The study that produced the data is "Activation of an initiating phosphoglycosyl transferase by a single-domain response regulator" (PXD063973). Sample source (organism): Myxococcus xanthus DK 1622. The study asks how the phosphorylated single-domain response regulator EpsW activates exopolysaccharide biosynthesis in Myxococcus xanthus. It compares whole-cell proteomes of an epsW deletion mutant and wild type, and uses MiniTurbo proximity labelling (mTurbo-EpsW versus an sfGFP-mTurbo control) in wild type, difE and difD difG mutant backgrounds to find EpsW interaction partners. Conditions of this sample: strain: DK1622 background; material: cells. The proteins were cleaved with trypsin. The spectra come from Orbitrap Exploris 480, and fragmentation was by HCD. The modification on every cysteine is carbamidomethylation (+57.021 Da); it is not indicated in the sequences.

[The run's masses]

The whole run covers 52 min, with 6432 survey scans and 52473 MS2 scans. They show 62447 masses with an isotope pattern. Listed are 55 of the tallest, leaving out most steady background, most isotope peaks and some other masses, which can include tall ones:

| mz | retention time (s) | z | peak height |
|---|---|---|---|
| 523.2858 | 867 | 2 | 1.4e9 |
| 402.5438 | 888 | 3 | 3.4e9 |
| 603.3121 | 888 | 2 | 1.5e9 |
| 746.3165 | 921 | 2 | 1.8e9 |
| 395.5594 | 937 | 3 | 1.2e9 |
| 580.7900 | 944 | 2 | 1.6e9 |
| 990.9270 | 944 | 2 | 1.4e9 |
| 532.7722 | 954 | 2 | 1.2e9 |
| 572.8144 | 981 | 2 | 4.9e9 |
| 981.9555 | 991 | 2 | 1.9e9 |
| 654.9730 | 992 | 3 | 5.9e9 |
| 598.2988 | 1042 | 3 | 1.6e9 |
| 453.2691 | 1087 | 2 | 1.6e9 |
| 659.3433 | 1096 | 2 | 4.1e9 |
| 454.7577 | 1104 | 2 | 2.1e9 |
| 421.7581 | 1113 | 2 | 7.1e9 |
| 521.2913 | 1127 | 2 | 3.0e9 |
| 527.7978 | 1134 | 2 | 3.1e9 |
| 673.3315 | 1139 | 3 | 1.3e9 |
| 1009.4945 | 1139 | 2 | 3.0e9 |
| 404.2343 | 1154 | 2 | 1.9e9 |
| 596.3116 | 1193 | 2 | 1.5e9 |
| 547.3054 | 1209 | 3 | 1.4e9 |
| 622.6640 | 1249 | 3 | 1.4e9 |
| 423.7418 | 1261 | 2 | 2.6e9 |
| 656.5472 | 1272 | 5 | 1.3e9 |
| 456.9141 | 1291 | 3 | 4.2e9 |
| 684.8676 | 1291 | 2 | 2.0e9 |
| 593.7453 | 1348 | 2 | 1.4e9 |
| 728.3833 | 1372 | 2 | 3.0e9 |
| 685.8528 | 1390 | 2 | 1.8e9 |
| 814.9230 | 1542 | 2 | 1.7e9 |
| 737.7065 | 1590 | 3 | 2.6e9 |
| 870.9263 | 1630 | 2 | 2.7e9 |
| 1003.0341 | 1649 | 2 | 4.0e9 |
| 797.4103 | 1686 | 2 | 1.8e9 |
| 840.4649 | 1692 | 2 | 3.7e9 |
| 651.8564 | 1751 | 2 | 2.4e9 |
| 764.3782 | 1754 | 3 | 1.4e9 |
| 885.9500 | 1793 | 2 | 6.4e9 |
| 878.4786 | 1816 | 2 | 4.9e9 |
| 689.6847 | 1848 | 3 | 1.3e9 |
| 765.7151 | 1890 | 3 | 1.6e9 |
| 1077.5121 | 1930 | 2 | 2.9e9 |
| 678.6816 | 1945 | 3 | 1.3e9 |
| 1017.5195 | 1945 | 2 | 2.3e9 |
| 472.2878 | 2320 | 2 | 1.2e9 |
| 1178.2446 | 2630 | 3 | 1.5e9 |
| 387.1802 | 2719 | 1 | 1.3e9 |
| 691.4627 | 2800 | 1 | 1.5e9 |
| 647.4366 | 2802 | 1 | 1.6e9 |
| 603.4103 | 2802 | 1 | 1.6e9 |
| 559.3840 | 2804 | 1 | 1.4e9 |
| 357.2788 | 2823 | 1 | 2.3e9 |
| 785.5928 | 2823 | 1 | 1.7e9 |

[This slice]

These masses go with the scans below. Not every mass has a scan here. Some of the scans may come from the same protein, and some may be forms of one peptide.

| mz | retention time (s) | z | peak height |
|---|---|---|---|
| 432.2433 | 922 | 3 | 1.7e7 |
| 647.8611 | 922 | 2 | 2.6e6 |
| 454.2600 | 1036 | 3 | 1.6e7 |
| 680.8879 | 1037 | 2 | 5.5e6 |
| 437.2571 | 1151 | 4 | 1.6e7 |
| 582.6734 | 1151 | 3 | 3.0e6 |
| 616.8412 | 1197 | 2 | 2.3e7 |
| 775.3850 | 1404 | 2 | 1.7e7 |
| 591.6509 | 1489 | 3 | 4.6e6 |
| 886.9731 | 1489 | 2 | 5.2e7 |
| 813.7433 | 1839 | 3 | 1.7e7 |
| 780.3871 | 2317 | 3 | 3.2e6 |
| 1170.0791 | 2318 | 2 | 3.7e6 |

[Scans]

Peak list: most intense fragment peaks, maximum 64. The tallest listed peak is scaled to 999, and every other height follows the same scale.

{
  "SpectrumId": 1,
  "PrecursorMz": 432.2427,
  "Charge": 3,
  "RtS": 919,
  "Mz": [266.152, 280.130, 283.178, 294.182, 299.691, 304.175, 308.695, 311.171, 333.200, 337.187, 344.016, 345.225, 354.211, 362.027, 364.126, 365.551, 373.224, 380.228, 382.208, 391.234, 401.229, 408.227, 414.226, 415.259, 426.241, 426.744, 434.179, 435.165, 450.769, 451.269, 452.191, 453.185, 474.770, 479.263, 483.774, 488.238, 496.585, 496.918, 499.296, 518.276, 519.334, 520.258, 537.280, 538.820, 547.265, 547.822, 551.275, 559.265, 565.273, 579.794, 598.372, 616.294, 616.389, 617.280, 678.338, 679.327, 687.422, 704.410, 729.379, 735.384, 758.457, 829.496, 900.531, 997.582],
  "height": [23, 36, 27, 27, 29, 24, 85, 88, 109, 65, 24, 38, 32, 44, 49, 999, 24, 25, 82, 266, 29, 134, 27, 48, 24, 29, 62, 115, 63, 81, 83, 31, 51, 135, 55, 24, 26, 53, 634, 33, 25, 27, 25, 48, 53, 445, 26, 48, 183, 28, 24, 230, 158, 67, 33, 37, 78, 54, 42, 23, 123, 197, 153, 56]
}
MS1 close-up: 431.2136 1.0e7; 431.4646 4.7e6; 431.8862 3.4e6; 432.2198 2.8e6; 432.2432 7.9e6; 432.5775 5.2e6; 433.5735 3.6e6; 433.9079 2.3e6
Fragment assignments: y2 = 294.182 | y3 = 391.234 | y4 = 519.334 | y5 = 616.389 | y5(2+) = 308.695 | y6 = 687.422 | y7 = 758.457 | y8 = 829.496 | y9 = 900.531 | y9(2+) = 450.769 | y10 = 997.582 | y10(2+) = 499.296 | y10(3+) = 333.200 | y11(2+) = 547.822 | y11(3+) = 365.551 | y3-H2O = 373.224 | b3-H2O = 280.130 | p-H2O(3+) = 426.241 | int(APP) = 266.152 | int(PAAA) = 311.171 | int(APPA) = 337.187 | int(PAAAA) = 382.208 | int(PPAAA) = 408.227 | int(PPAAAA) = 479.263
Leading candidate: EAPPAAAAPKPFK - 99%
Source protein: Peptidase, M16 (Pitrilysin) family (MXAN_1624, Q1DBU7)
Likely co-fragmented peptide: QHDALLGAEDPK/3 at m/z 431.89, with b4 = 452.191 | y4 = 488.238 | b5 = 565.273 | y6 = 616.294 | y7 = 729.379 | b7 = 735.384

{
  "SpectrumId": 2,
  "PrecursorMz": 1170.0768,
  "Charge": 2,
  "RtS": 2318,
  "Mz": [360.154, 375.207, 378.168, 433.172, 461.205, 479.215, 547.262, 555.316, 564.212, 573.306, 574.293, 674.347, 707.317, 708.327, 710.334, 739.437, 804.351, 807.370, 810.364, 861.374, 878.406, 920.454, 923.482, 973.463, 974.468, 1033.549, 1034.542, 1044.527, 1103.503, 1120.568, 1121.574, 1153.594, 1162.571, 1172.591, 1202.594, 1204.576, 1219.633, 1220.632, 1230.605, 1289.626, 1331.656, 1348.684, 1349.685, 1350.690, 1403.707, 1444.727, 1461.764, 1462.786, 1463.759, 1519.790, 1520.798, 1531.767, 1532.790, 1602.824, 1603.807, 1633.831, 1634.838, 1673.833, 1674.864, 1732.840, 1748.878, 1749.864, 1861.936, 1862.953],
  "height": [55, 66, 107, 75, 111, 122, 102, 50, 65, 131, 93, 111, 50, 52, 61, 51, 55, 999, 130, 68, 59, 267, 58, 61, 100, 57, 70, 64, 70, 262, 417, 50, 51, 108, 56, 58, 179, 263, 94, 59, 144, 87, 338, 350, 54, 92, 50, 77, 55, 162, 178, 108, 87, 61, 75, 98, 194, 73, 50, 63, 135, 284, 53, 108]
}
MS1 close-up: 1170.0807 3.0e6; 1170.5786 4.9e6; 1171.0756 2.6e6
Fragment assignments: y3 = 375.207 | y5 = 547.262 | y7 = 807.370 | y8 = 920.454 | y9 = 1033.549 | y10 = 1120.568 | y11 = 1219.633 | y12 = 1348.684 | y13 = 1461.764 | b3 = 378.168 | b4 = 479.215 | b6 = 707.317 | b8 = 878.406 | b14 = 1532.790 | y11-NH3 = 1202.594 | y12-NH3 = 1331.656 | y13-NH3 = 1444.727 | b3-H2O = 360.154 | b4-H2O = 461.205 | b5-H2O = 574.293 | b7-NH3 = 804.351 | b8-NH3 = 861.374 | b9-H2O = 973.463 | b10-NH3 = 1103.503 | int(PYGD) = 433.172 | int(PYGDM) = 564.212 | y11 13C = 1220.632
Leading candidate: TEFTLDNGLEVSLLPYGDMPK - 99%
Source protein: Peptidase, M16 (Pitrilysin) family (MXAN_1624, Q1DBU7)

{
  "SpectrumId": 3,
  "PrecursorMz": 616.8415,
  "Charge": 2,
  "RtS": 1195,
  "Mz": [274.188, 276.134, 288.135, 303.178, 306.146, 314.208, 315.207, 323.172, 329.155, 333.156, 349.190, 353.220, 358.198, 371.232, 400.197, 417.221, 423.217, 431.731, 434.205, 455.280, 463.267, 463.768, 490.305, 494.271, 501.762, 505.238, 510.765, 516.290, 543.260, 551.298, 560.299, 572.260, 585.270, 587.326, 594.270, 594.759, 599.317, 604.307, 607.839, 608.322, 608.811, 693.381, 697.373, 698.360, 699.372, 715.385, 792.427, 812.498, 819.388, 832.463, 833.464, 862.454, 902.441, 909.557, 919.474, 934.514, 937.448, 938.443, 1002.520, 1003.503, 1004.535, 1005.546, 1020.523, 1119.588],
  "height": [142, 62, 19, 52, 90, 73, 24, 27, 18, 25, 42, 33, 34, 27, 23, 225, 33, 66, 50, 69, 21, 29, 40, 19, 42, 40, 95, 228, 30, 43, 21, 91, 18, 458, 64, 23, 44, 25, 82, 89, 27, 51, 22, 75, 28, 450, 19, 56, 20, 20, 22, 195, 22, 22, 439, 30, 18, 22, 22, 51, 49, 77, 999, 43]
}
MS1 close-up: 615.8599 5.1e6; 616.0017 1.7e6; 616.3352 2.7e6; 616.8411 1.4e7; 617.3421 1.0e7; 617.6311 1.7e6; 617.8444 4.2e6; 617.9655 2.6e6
Fragment assignments: y2 = 303.178 | y3 = 417.221 | y4 = 516.290 | y5 = 587.326 | y6 = 715.385 | y6(2+) = 358.198 | y7 = 862.454 | y7(2+) = 431.731 | y8 = 919.474 | y9 = 1020.523 | y9(2+) = 510.765 | y10 = 1119.588 | y10(2+) = 560.299 | b3 = 314.208 | b4 = 371.232 | y3-NH3 = 400.197 | y6-NH3 = 698.360 | y7-NH3(2+) = 423.217 | y8-NH3 = 902.441 | y9-H2O = 1002.520 | y9-NH3 = 1003.503 | y9-H2O(2+) = 501.762 | y10-H2O(2+) = 551.298 | b4-H2O = 353.220 | p-H2O(2+) = 607.839 | int(FQ) = 276.134 | int(TGF-H2O) = 288.135 | int(TGF) = 306.146 | int(GFQ) = 333.156 | int(TGFQ) = 434.205
Leading candidate: LVTGFQAVNQR - 99%
Source protein: 3-hydroxyacyl-CoA dehydrogenase (MXAN_5136, Q1D233)
Likely co-fragmented peptide: VPAQM(+15.99)PPEAPPELVAKR/3 at m/z 616.00, with b5 = 543.260 | y7 = 812.498 | y8 = 909.557 | b9 = 937.448

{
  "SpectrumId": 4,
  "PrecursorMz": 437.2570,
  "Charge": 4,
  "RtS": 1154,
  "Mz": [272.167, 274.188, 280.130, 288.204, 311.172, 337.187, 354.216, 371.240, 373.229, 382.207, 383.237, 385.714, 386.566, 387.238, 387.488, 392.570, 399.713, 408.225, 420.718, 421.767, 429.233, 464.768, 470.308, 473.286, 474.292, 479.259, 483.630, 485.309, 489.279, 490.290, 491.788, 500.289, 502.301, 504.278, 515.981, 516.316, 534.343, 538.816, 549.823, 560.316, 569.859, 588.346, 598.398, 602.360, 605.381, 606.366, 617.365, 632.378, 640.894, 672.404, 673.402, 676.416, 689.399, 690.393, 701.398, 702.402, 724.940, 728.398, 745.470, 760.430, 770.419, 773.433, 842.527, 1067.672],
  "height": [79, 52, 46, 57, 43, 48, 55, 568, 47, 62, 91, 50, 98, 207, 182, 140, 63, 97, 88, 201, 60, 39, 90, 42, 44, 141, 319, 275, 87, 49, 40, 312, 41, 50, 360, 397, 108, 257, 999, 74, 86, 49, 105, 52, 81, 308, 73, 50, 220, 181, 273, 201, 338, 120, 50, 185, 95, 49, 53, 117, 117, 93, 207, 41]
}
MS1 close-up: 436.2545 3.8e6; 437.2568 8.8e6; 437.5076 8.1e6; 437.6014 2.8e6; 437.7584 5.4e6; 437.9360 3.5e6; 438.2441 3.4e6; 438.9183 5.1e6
Against scan 1, this peptide measures about 451.29 Da heavier. Moved by the same mass, divided by the ion's charge: that scan's y2 to 745.470 (y6 here), y3 to 842.527 (y7 here), y5 to 1067.672 (y9 here), y5(2+) to 534.343 (y9(2+) here), y9(2+) to 676.416 (y13(2+) here).
Fragment assignments: y2 = 274.188 | y3 = 371.240 | y4 = 470.308 | y5 = 598.398 | y6 = 745.470 | y7 = 842.527 | y7(2+) = 421.767 | y9 = 1067.672 | y9(2+) = 534.343 | y10(2+) = 569.859 | y11(2+) = 605.381 | y12(2+) = 640.894 | y13(2+) = 676.416 | y14(2+) = 724.940 | y14(3+) = 483.630 | y15(3+) = 515.981 | y15(4+) = 387.238 | y3-NH3 = 354.216 | y12-NH3(2+) = 632.378 | b3-H2O = 280.130 | b15-NH3(2+) = 728.398 | int(PAAA) = 311.172 | int(APPA) = 337.187 | int(PAAAA) = 382.207 | int(PPAAA) = 408.225 | int(PPAAAA) = 479.259 | y15(4+) 13C = 387.488 | y15(3+) 13C = 516.316
Leading candidate: EAPPAAAAPKPFKVPVR - 99%
Source protein: Peptidase, M16 (Pitrilysin) family (MXAN_1624, Q1DBU7)

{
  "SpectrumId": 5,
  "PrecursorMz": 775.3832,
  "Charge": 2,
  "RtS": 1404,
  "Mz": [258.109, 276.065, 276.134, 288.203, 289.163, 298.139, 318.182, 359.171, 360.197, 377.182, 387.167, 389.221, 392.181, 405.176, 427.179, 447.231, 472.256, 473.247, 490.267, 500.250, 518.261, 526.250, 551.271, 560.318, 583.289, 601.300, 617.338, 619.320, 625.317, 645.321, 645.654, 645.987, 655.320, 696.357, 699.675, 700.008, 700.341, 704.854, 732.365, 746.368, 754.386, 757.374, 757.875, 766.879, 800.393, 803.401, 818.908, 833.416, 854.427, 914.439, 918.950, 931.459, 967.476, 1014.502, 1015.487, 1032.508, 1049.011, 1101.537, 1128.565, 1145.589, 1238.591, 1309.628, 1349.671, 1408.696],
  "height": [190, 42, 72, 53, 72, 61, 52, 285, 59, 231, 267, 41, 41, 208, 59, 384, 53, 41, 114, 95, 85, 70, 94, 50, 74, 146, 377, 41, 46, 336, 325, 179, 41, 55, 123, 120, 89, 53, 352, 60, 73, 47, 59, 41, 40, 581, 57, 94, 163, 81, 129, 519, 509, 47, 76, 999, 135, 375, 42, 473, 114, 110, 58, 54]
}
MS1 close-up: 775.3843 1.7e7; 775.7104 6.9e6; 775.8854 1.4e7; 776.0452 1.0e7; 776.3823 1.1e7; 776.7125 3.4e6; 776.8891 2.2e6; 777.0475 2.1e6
Fragment assignments: y2 = 289.163 | y3 = 360.197 | y4 = 447.231 | y5 = 560.318 | y6 = 617.338 | y7 = 732.365 | y8 = 803.401 | y9 = 931.459 | y10 = 1032.508 | y11 = 1145.589 | y13 = 1349.671 | b3 = 258.109 | b4 = 405.176 | b5 = 518.261 | y9-NH3 = 914.439 | y10-H2O = 1014.502 | y10-NH3 = 1015.487 | y11-NH3 = 1128.565 | b4-H2O = 387.167 | b5-H2O = 500.250 | b6-H2O = 601.300 | b8-H2O = 800.393 | a4 = 377.182 | a5 = 490.267 | int(AGF) = 276.134 | int(GFL) = 318.182 | int(AGFL) = 389.221
Leading candidate: EAGFLTQADGISANR - 99%
Source protein: 3-hydroxyacyl-CoA dehydrogenase (MXAN_5136, Q1D233)
Likely co-fragmented peptide: VEYPEAEVVAHPECEQAVLR/3 at m/z 775.71, with y2 = 288.203 | b3 = 392.181 | y9 = 1101.537 | y10 = 1238.591 | y11 = 1309.628 | y12 = 1408.696

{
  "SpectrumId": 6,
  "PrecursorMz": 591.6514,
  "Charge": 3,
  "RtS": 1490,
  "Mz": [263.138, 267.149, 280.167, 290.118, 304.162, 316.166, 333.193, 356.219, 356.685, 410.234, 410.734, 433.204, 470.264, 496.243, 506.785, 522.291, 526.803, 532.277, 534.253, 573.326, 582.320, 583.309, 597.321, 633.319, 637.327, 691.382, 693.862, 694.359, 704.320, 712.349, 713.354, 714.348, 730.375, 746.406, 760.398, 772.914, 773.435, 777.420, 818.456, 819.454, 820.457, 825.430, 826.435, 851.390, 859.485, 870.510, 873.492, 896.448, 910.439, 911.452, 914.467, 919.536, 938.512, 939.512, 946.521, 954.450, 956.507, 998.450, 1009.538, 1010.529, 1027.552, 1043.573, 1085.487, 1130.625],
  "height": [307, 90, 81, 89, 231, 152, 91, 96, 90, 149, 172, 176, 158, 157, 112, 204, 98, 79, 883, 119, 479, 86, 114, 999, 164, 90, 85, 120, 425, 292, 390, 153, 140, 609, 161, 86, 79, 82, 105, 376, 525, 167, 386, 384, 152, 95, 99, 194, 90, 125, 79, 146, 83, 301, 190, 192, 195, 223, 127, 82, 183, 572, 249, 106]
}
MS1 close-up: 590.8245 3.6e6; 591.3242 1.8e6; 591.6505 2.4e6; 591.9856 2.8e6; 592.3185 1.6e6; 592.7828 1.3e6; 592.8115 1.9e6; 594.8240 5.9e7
Fragment assignments: y2 = 304.162 | y3 = 433.204 | y4 = 534.253 | y5 = 633.319 | y6 = 746.406 | y7 = 859.485 | y8 = 946.521 | y9 = 1043.573 | y9(2+) = 522.291 | b8 = 730.375 | b10 = 914.467 | b11 = 1027.552 | b8-NH3 = 713.354 | b10-H2O = 896.448 | b11-H2O = 1009.538
Leading candidate: VLTGGNTSPSLLVTEER - 99%
Source protein: 3-hydroxyacyl-CoA dehydrogenase (MXAN_5136, Q1D233)
Likely co-fragmented peptide: ELLLDMYRK/2 at m/z 590.82, with b3 = 356.219 | y4 = 597.321 | y5 = 712.349 | y6 = 825.430 | y7 = 938.512

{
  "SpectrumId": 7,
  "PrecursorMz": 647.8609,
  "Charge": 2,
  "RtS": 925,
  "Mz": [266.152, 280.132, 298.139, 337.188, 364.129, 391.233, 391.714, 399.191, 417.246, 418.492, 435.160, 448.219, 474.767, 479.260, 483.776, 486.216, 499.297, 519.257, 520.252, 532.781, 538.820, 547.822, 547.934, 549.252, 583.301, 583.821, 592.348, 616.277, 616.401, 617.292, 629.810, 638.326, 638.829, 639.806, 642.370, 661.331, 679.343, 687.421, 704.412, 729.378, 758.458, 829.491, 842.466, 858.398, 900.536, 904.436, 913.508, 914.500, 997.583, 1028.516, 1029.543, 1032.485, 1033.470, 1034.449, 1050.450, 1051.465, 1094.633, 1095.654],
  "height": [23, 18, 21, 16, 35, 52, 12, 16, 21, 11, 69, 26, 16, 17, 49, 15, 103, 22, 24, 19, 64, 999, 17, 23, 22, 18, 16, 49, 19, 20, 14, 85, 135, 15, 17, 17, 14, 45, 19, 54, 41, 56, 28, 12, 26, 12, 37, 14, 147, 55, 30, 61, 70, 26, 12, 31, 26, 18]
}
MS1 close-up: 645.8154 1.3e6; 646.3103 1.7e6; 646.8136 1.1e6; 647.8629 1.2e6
Same neutral mass as scan 1, at another charge and at about the same time. Shared peaks include that scan's y3, y6, y7, y8, y9, y10, y10(2+) and y11(2+).
Fragment assignments: y3 = 391.233 | y6 = 687.421 | y7 = 758.458 | y8 = 829.491 | y9 = 900.536 | y10 = 997.583 | y10(2+) = 499.297 | y11 = 1094.633 | y11(2+) = 547.822 | b3 = 298.139 | b8 = 679.343 | b3-H2O = 280.132 | b5-H2O = 448.219 | b6-H2O = 519.257 | b8-H2O = 661.331 | int(APP) = 266.152 | int(APPA) = 337.188 | int(PPAAAA) = 479.260
Leading candidate: EAPPAAAAPKPFK - 99%
Source protein: Peptidase, M16 (Pitrilysin) family (MXAN_1624, Q1DBU7)

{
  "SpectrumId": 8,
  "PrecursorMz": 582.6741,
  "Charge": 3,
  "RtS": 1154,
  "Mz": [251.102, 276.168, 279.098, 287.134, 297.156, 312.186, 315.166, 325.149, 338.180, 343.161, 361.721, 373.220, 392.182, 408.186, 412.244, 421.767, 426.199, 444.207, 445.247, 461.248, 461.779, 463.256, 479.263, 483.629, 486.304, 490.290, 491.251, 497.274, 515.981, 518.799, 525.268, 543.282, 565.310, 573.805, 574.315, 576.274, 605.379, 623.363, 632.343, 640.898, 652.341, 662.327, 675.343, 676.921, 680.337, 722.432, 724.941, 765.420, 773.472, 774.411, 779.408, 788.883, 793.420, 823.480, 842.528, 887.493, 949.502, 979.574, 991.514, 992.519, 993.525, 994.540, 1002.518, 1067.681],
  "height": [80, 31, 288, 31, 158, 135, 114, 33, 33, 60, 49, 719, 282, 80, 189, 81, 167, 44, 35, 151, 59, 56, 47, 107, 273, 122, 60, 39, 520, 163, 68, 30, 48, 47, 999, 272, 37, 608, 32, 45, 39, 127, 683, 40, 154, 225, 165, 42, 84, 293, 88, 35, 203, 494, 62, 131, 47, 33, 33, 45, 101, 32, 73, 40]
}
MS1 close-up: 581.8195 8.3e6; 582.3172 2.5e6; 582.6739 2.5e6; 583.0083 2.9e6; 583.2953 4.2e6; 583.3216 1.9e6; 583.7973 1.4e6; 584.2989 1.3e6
The same neutral mass as scan 4, in a different charge state and at about the same time. The peaks in common include scan 4's y7, y7(2+), y9, y11(2+), y12(2+), y14(2+), y14(3+) and y15(3+).
Fragment assignments: y7 = 842.528 | y7(2+) = 421.767 | y9 = 1067.681 | y11(2+) = 605.379 | y12(2+) = 640.898 | y14(2+) = 724.941 | y14(3+) = 483.629 | y15(2+) = 773.472 | y15(3+) = 515.981
Leading candidate: EAPPAAAAPKPFKVPVR - 90%
Source protein: Peptidase, M16 (Pitrilysin) family (MXAN_1624, Q1DBU7)

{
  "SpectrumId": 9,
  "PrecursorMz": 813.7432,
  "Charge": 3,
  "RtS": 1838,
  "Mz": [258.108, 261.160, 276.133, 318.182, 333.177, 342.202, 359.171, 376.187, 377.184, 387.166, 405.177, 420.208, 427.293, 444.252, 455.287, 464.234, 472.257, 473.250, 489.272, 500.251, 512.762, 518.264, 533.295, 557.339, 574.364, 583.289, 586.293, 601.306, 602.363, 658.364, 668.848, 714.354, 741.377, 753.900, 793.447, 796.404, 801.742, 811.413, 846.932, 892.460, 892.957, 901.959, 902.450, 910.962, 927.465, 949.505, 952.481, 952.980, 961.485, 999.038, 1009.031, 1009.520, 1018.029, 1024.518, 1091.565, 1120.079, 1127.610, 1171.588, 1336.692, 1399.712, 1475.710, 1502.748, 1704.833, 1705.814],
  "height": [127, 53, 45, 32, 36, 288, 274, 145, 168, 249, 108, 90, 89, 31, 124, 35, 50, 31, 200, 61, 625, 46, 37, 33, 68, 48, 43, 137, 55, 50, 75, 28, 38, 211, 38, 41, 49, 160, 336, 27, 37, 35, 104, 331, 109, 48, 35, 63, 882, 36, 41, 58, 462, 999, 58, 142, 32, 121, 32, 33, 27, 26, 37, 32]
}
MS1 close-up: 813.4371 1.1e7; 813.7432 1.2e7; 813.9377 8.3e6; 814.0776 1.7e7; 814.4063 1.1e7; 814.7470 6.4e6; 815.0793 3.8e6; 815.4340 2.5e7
Against scan 5, this peptide measures about 889.46 Da heavier. The peaks in common include that scan's b3, b4 and b5. Moved by the same mass: scan 5's y4 to 1336.692 (y12 here).
Fragment assignments: y3 = 333.177 | y4 = 420.208 | y5 = 533.295 | y7 = 793.447 | y12 = 1336.692 | y12(2+) = 668.848 | y14(2+) = 753.900 | y15(2+) = 811.413 | y16(2+) = 846.932 | y17(2+) = 910.962 | y18(2+) = 961.485 | y19(2+) = 1018.029 | y20(2+) = 1091.565 | y21(2+) = 1120.079 | b3 = 258.108 | b4 = 405.177 | b5 = 518.264 | y17-H2O(2+) = 901.959 | y17-NH3(2+) = 902.450 | y18-H2O(2+) = 952.481 | y18-NH3(2+) = 952.980 | y19-H2O(2+) = 1009.031 | y19-NH3(2+) = 1009.520 | b4-H2O = 387.166 | b5-H2O = 500.251 | a4 = 377.184 | int(FL) = 261.160 | int(AGF) = 276.133 | int(GFL) = 318.182 | int(DFL) = 376.187 | int(DFLL) = 489.272
Leading candidate: EAGFLTQADGISANRDFLLSDAK - 99%
Source protein: 3-hydroxyacyl-CoA dehydrogenase (MXAN_5136, Q1D233)
Likely co-fragmented peptide: LIDLFPPGDQQQVR/2 at m/z 813.44, with b3 = 342.202 | b4 = 455.287 | y5 = 658.364 | y8 = 927.465 | y9 = 1024.518 | y10 = 1171.588

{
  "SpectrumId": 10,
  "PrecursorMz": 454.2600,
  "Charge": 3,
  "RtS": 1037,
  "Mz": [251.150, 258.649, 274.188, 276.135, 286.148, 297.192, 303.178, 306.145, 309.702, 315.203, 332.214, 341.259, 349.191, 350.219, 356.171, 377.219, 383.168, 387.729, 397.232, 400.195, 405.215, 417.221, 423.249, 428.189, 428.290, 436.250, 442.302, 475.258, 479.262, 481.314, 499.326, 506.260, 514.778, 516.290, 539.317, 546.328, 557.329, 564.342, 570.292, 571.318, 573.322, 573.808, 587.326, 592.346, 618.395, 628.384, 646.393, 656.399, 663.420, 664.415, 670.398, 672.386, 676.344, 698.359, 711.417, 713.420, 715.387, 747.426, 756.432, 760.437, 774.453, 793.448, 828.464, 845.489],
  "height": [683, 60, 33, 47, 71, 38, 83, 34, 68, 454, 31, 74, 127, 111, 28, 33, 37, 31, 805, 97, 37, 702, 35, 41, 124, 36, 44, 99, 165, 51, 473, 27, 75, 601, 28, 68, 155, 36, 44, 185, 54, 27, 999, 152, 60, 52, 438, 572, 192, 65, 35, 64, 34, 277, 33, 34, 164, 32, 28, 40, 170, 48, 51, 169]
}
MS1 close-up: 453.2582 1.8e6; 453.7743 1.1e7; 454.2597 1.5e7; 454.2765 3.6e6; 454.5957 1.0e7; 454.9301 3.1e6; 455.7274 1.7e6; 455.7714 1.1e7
Relative to scan 3, this peptide measures about 128.09 Da heavier. Shared peaks include that scan's y2, y3, y4, y5 and y6. Moved by the same mass: scan 3's b3 to 442.302 (b4 here), b4 to 499.326 (b5 here).
Fragment assignments: y2 = 303.178 | y3 = 417.221 | y4 = 516.290 | y4(2+) = 258.649 | y5 = 587.326 | y6 = 715.387 | b3 = 341.259 | b4 = 442.302 | b5 = 499.326 | b6 = 646.393 | b7 = 774.453 | b7(2+) = 387.729 | b8 = 845.489 | b8(2+) = 423.249 | y2-NH3 = 286.148 | y3-NH3 = 400.195 | y6-NH3 = 698.359 | b5-H2O = 481.314 | b6-H2O = 628.384 | b8-NH3 = 828.464 | a6 = 618.395 | int(FQ) = 276.135 | int(TGF) = 306.145 | int(VTGF) = 405.215
Leading candidate: KLVTGFQAVNQR - 99%
Source protein: 3-hydroxyacyl-CoA dehydrogenase (MXAN_5136, Q1D233)
Likely co-fragmented peptide: LHVEIPAK/2 at m/z 453.77, with b2 = 251.150 | y3 = 315.203 | b3 = 350.219 | y4 = 428.290 | b4 = 479.262 | y5 = 557.329 | b5 = 592.346 | y6 = 656.399 | b7 = 760.437

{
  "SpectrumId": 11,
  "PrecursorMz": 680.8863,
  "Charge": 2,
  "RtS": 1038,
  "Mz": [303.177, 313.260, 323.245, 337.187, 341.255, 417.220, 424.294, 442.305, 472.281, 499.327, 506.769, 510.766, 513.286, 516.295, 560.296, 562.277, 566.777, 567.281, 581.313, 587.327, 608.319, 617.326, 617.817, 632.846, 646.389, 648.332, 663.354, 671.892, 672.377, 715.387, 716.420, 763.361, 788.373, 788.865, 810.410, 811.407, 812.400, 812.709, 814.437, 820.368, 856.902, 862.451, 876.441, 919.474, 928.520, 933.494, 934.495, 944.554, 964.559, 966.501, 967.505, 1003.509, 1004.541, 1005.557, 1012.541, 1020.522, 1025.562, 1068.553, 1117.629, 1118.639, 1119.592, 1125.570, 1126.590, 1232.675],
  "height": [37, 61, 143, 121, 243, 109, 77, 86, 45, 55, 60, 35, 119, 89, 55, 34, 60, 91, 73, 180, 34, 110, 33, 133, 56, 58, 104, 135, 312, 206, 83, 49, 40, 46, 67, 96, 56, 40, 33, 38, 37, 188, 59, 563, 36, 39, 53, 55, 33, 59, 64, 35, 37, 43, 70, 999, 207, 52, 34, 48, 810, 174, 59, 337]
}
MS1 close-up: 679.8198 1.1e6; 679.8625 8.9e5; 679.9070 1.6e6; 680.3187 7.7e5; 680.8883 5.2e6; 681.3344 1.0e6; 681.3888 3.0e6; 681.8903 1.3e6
The same neutral mass as scan 10, in a different charge state and at about the same time. The peaks in common include scan 10's b4, b5, b6, y2, y3, y4, y5 and y6.
Fragment assignments: y2 = 303.177 | y3 = 417.220 | y4 = 516.295 | y5 = 587.327 | y6 = 715.387 | y7 = 862.451 | y8 = 919.474 | y9 = 1020.522 | y9(2+) = 510.766 | y10 = 1119.592 | y10(2+) = 560.296 | y11 = 1232.675 | b3 = 341.255 | b4 = 442.305 | b5 = 499.327 | b6 = 646.389 | b9 = 944.554 | y9-NH3 = 1003.509 | y11-NH3(2+) = 608.319 | b3-H2O = 323.245 | b4-H2O = 424.294 | a3 = 313.260 | p-H2O(2+) = 671.892 | p-NH3(2+) = 672.377
Leading candidate: KLVTGFQAVNQR - 99%
Source protein: 3-hydroxyacyl-CoA dehydrogenase (MXAN_5136, Q1D233)

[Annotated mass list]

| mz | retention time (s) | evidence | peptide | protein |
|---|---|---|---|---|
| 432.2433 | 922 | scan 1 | EAPPAAAAPKPFK | Peptidase, M16 (Pitrilysin) family (Q1DBU7) |
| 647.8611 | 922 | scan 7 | EAPPAAAAPKPFK | Peptidase, M16 (Pitrilysin) family (Q1DBU7) |
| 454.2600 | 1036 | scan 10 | KLVTGFQAVNQR | 3-hydroxyacyl-CoA dehydrogenase (Q1D233) |
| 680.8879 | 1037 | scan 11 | KLVTGFQAVNQR | 3-hydroxyacyl-CoA dehydrogenase (Q1D233) |
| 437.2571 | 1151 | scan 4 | EAPPAAAAPKPFKVPVR | Peptidase, M16 (Pitrilysin) family (Q1DBU7) |
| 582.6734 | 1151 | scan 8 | EAPPAAAAPKPFKVPVR | Peptidase, M16 (Pitrilysin) family (Q1DBU7) |
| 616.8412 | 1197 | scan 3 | LVTGFQAVNQR | 3-hydroxyacyl-CoA dehydrogenase (Q1D233) |
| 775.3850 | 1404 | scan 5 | EAGFLTQADGISANR | 3-hydroxyacyl-CoA dehydrogenase (Q1D233) |
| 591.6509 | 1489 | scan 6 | VLTGGNTSPSLLVTEER | 3-hydroxyacyl-CoA dehydrogenase (Q1D233) |
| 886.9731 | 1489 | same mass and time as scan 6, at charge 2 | VLTGGNTSPSLLVTEER | 3-hydroxyacyl-CoA dehydrogenase (Q1D233) |
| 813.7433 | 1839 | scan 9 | EAGFLTQADGISANRDFLLSDAK | 3-hydroxyacyl-CoA dehydrogenase (Q1D233) |
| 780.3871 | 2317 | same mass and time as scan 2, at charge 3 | TEFTLDNGLEVSLLPYGDMPK | Peptidase, M16 (Pitrilysin) family (Q1DBU7) |
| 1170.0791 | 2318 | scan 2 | TEFTLDNGLEVSLLPYGDMPK | Peptidase, M16 (Pitrilysin) family (Q1DBU7) |

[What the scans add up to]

- Scans 1, 2, 4, 7 and 8: 3 peptides of Peptidase, M16 (Pitrilysin) family (MXAN_1624, Q1DBU7). These scans cover residues 37-74 of its 473 residues.
- Scans 3, 5, 6, 9, 10 and 11: 5 peptides of 3-hydroxyacyl-CoA dehydrogenase (MXAN_5136, Q1D233). These scans cover residues 554-565, 663-685 and 742-758 of its 792 residues.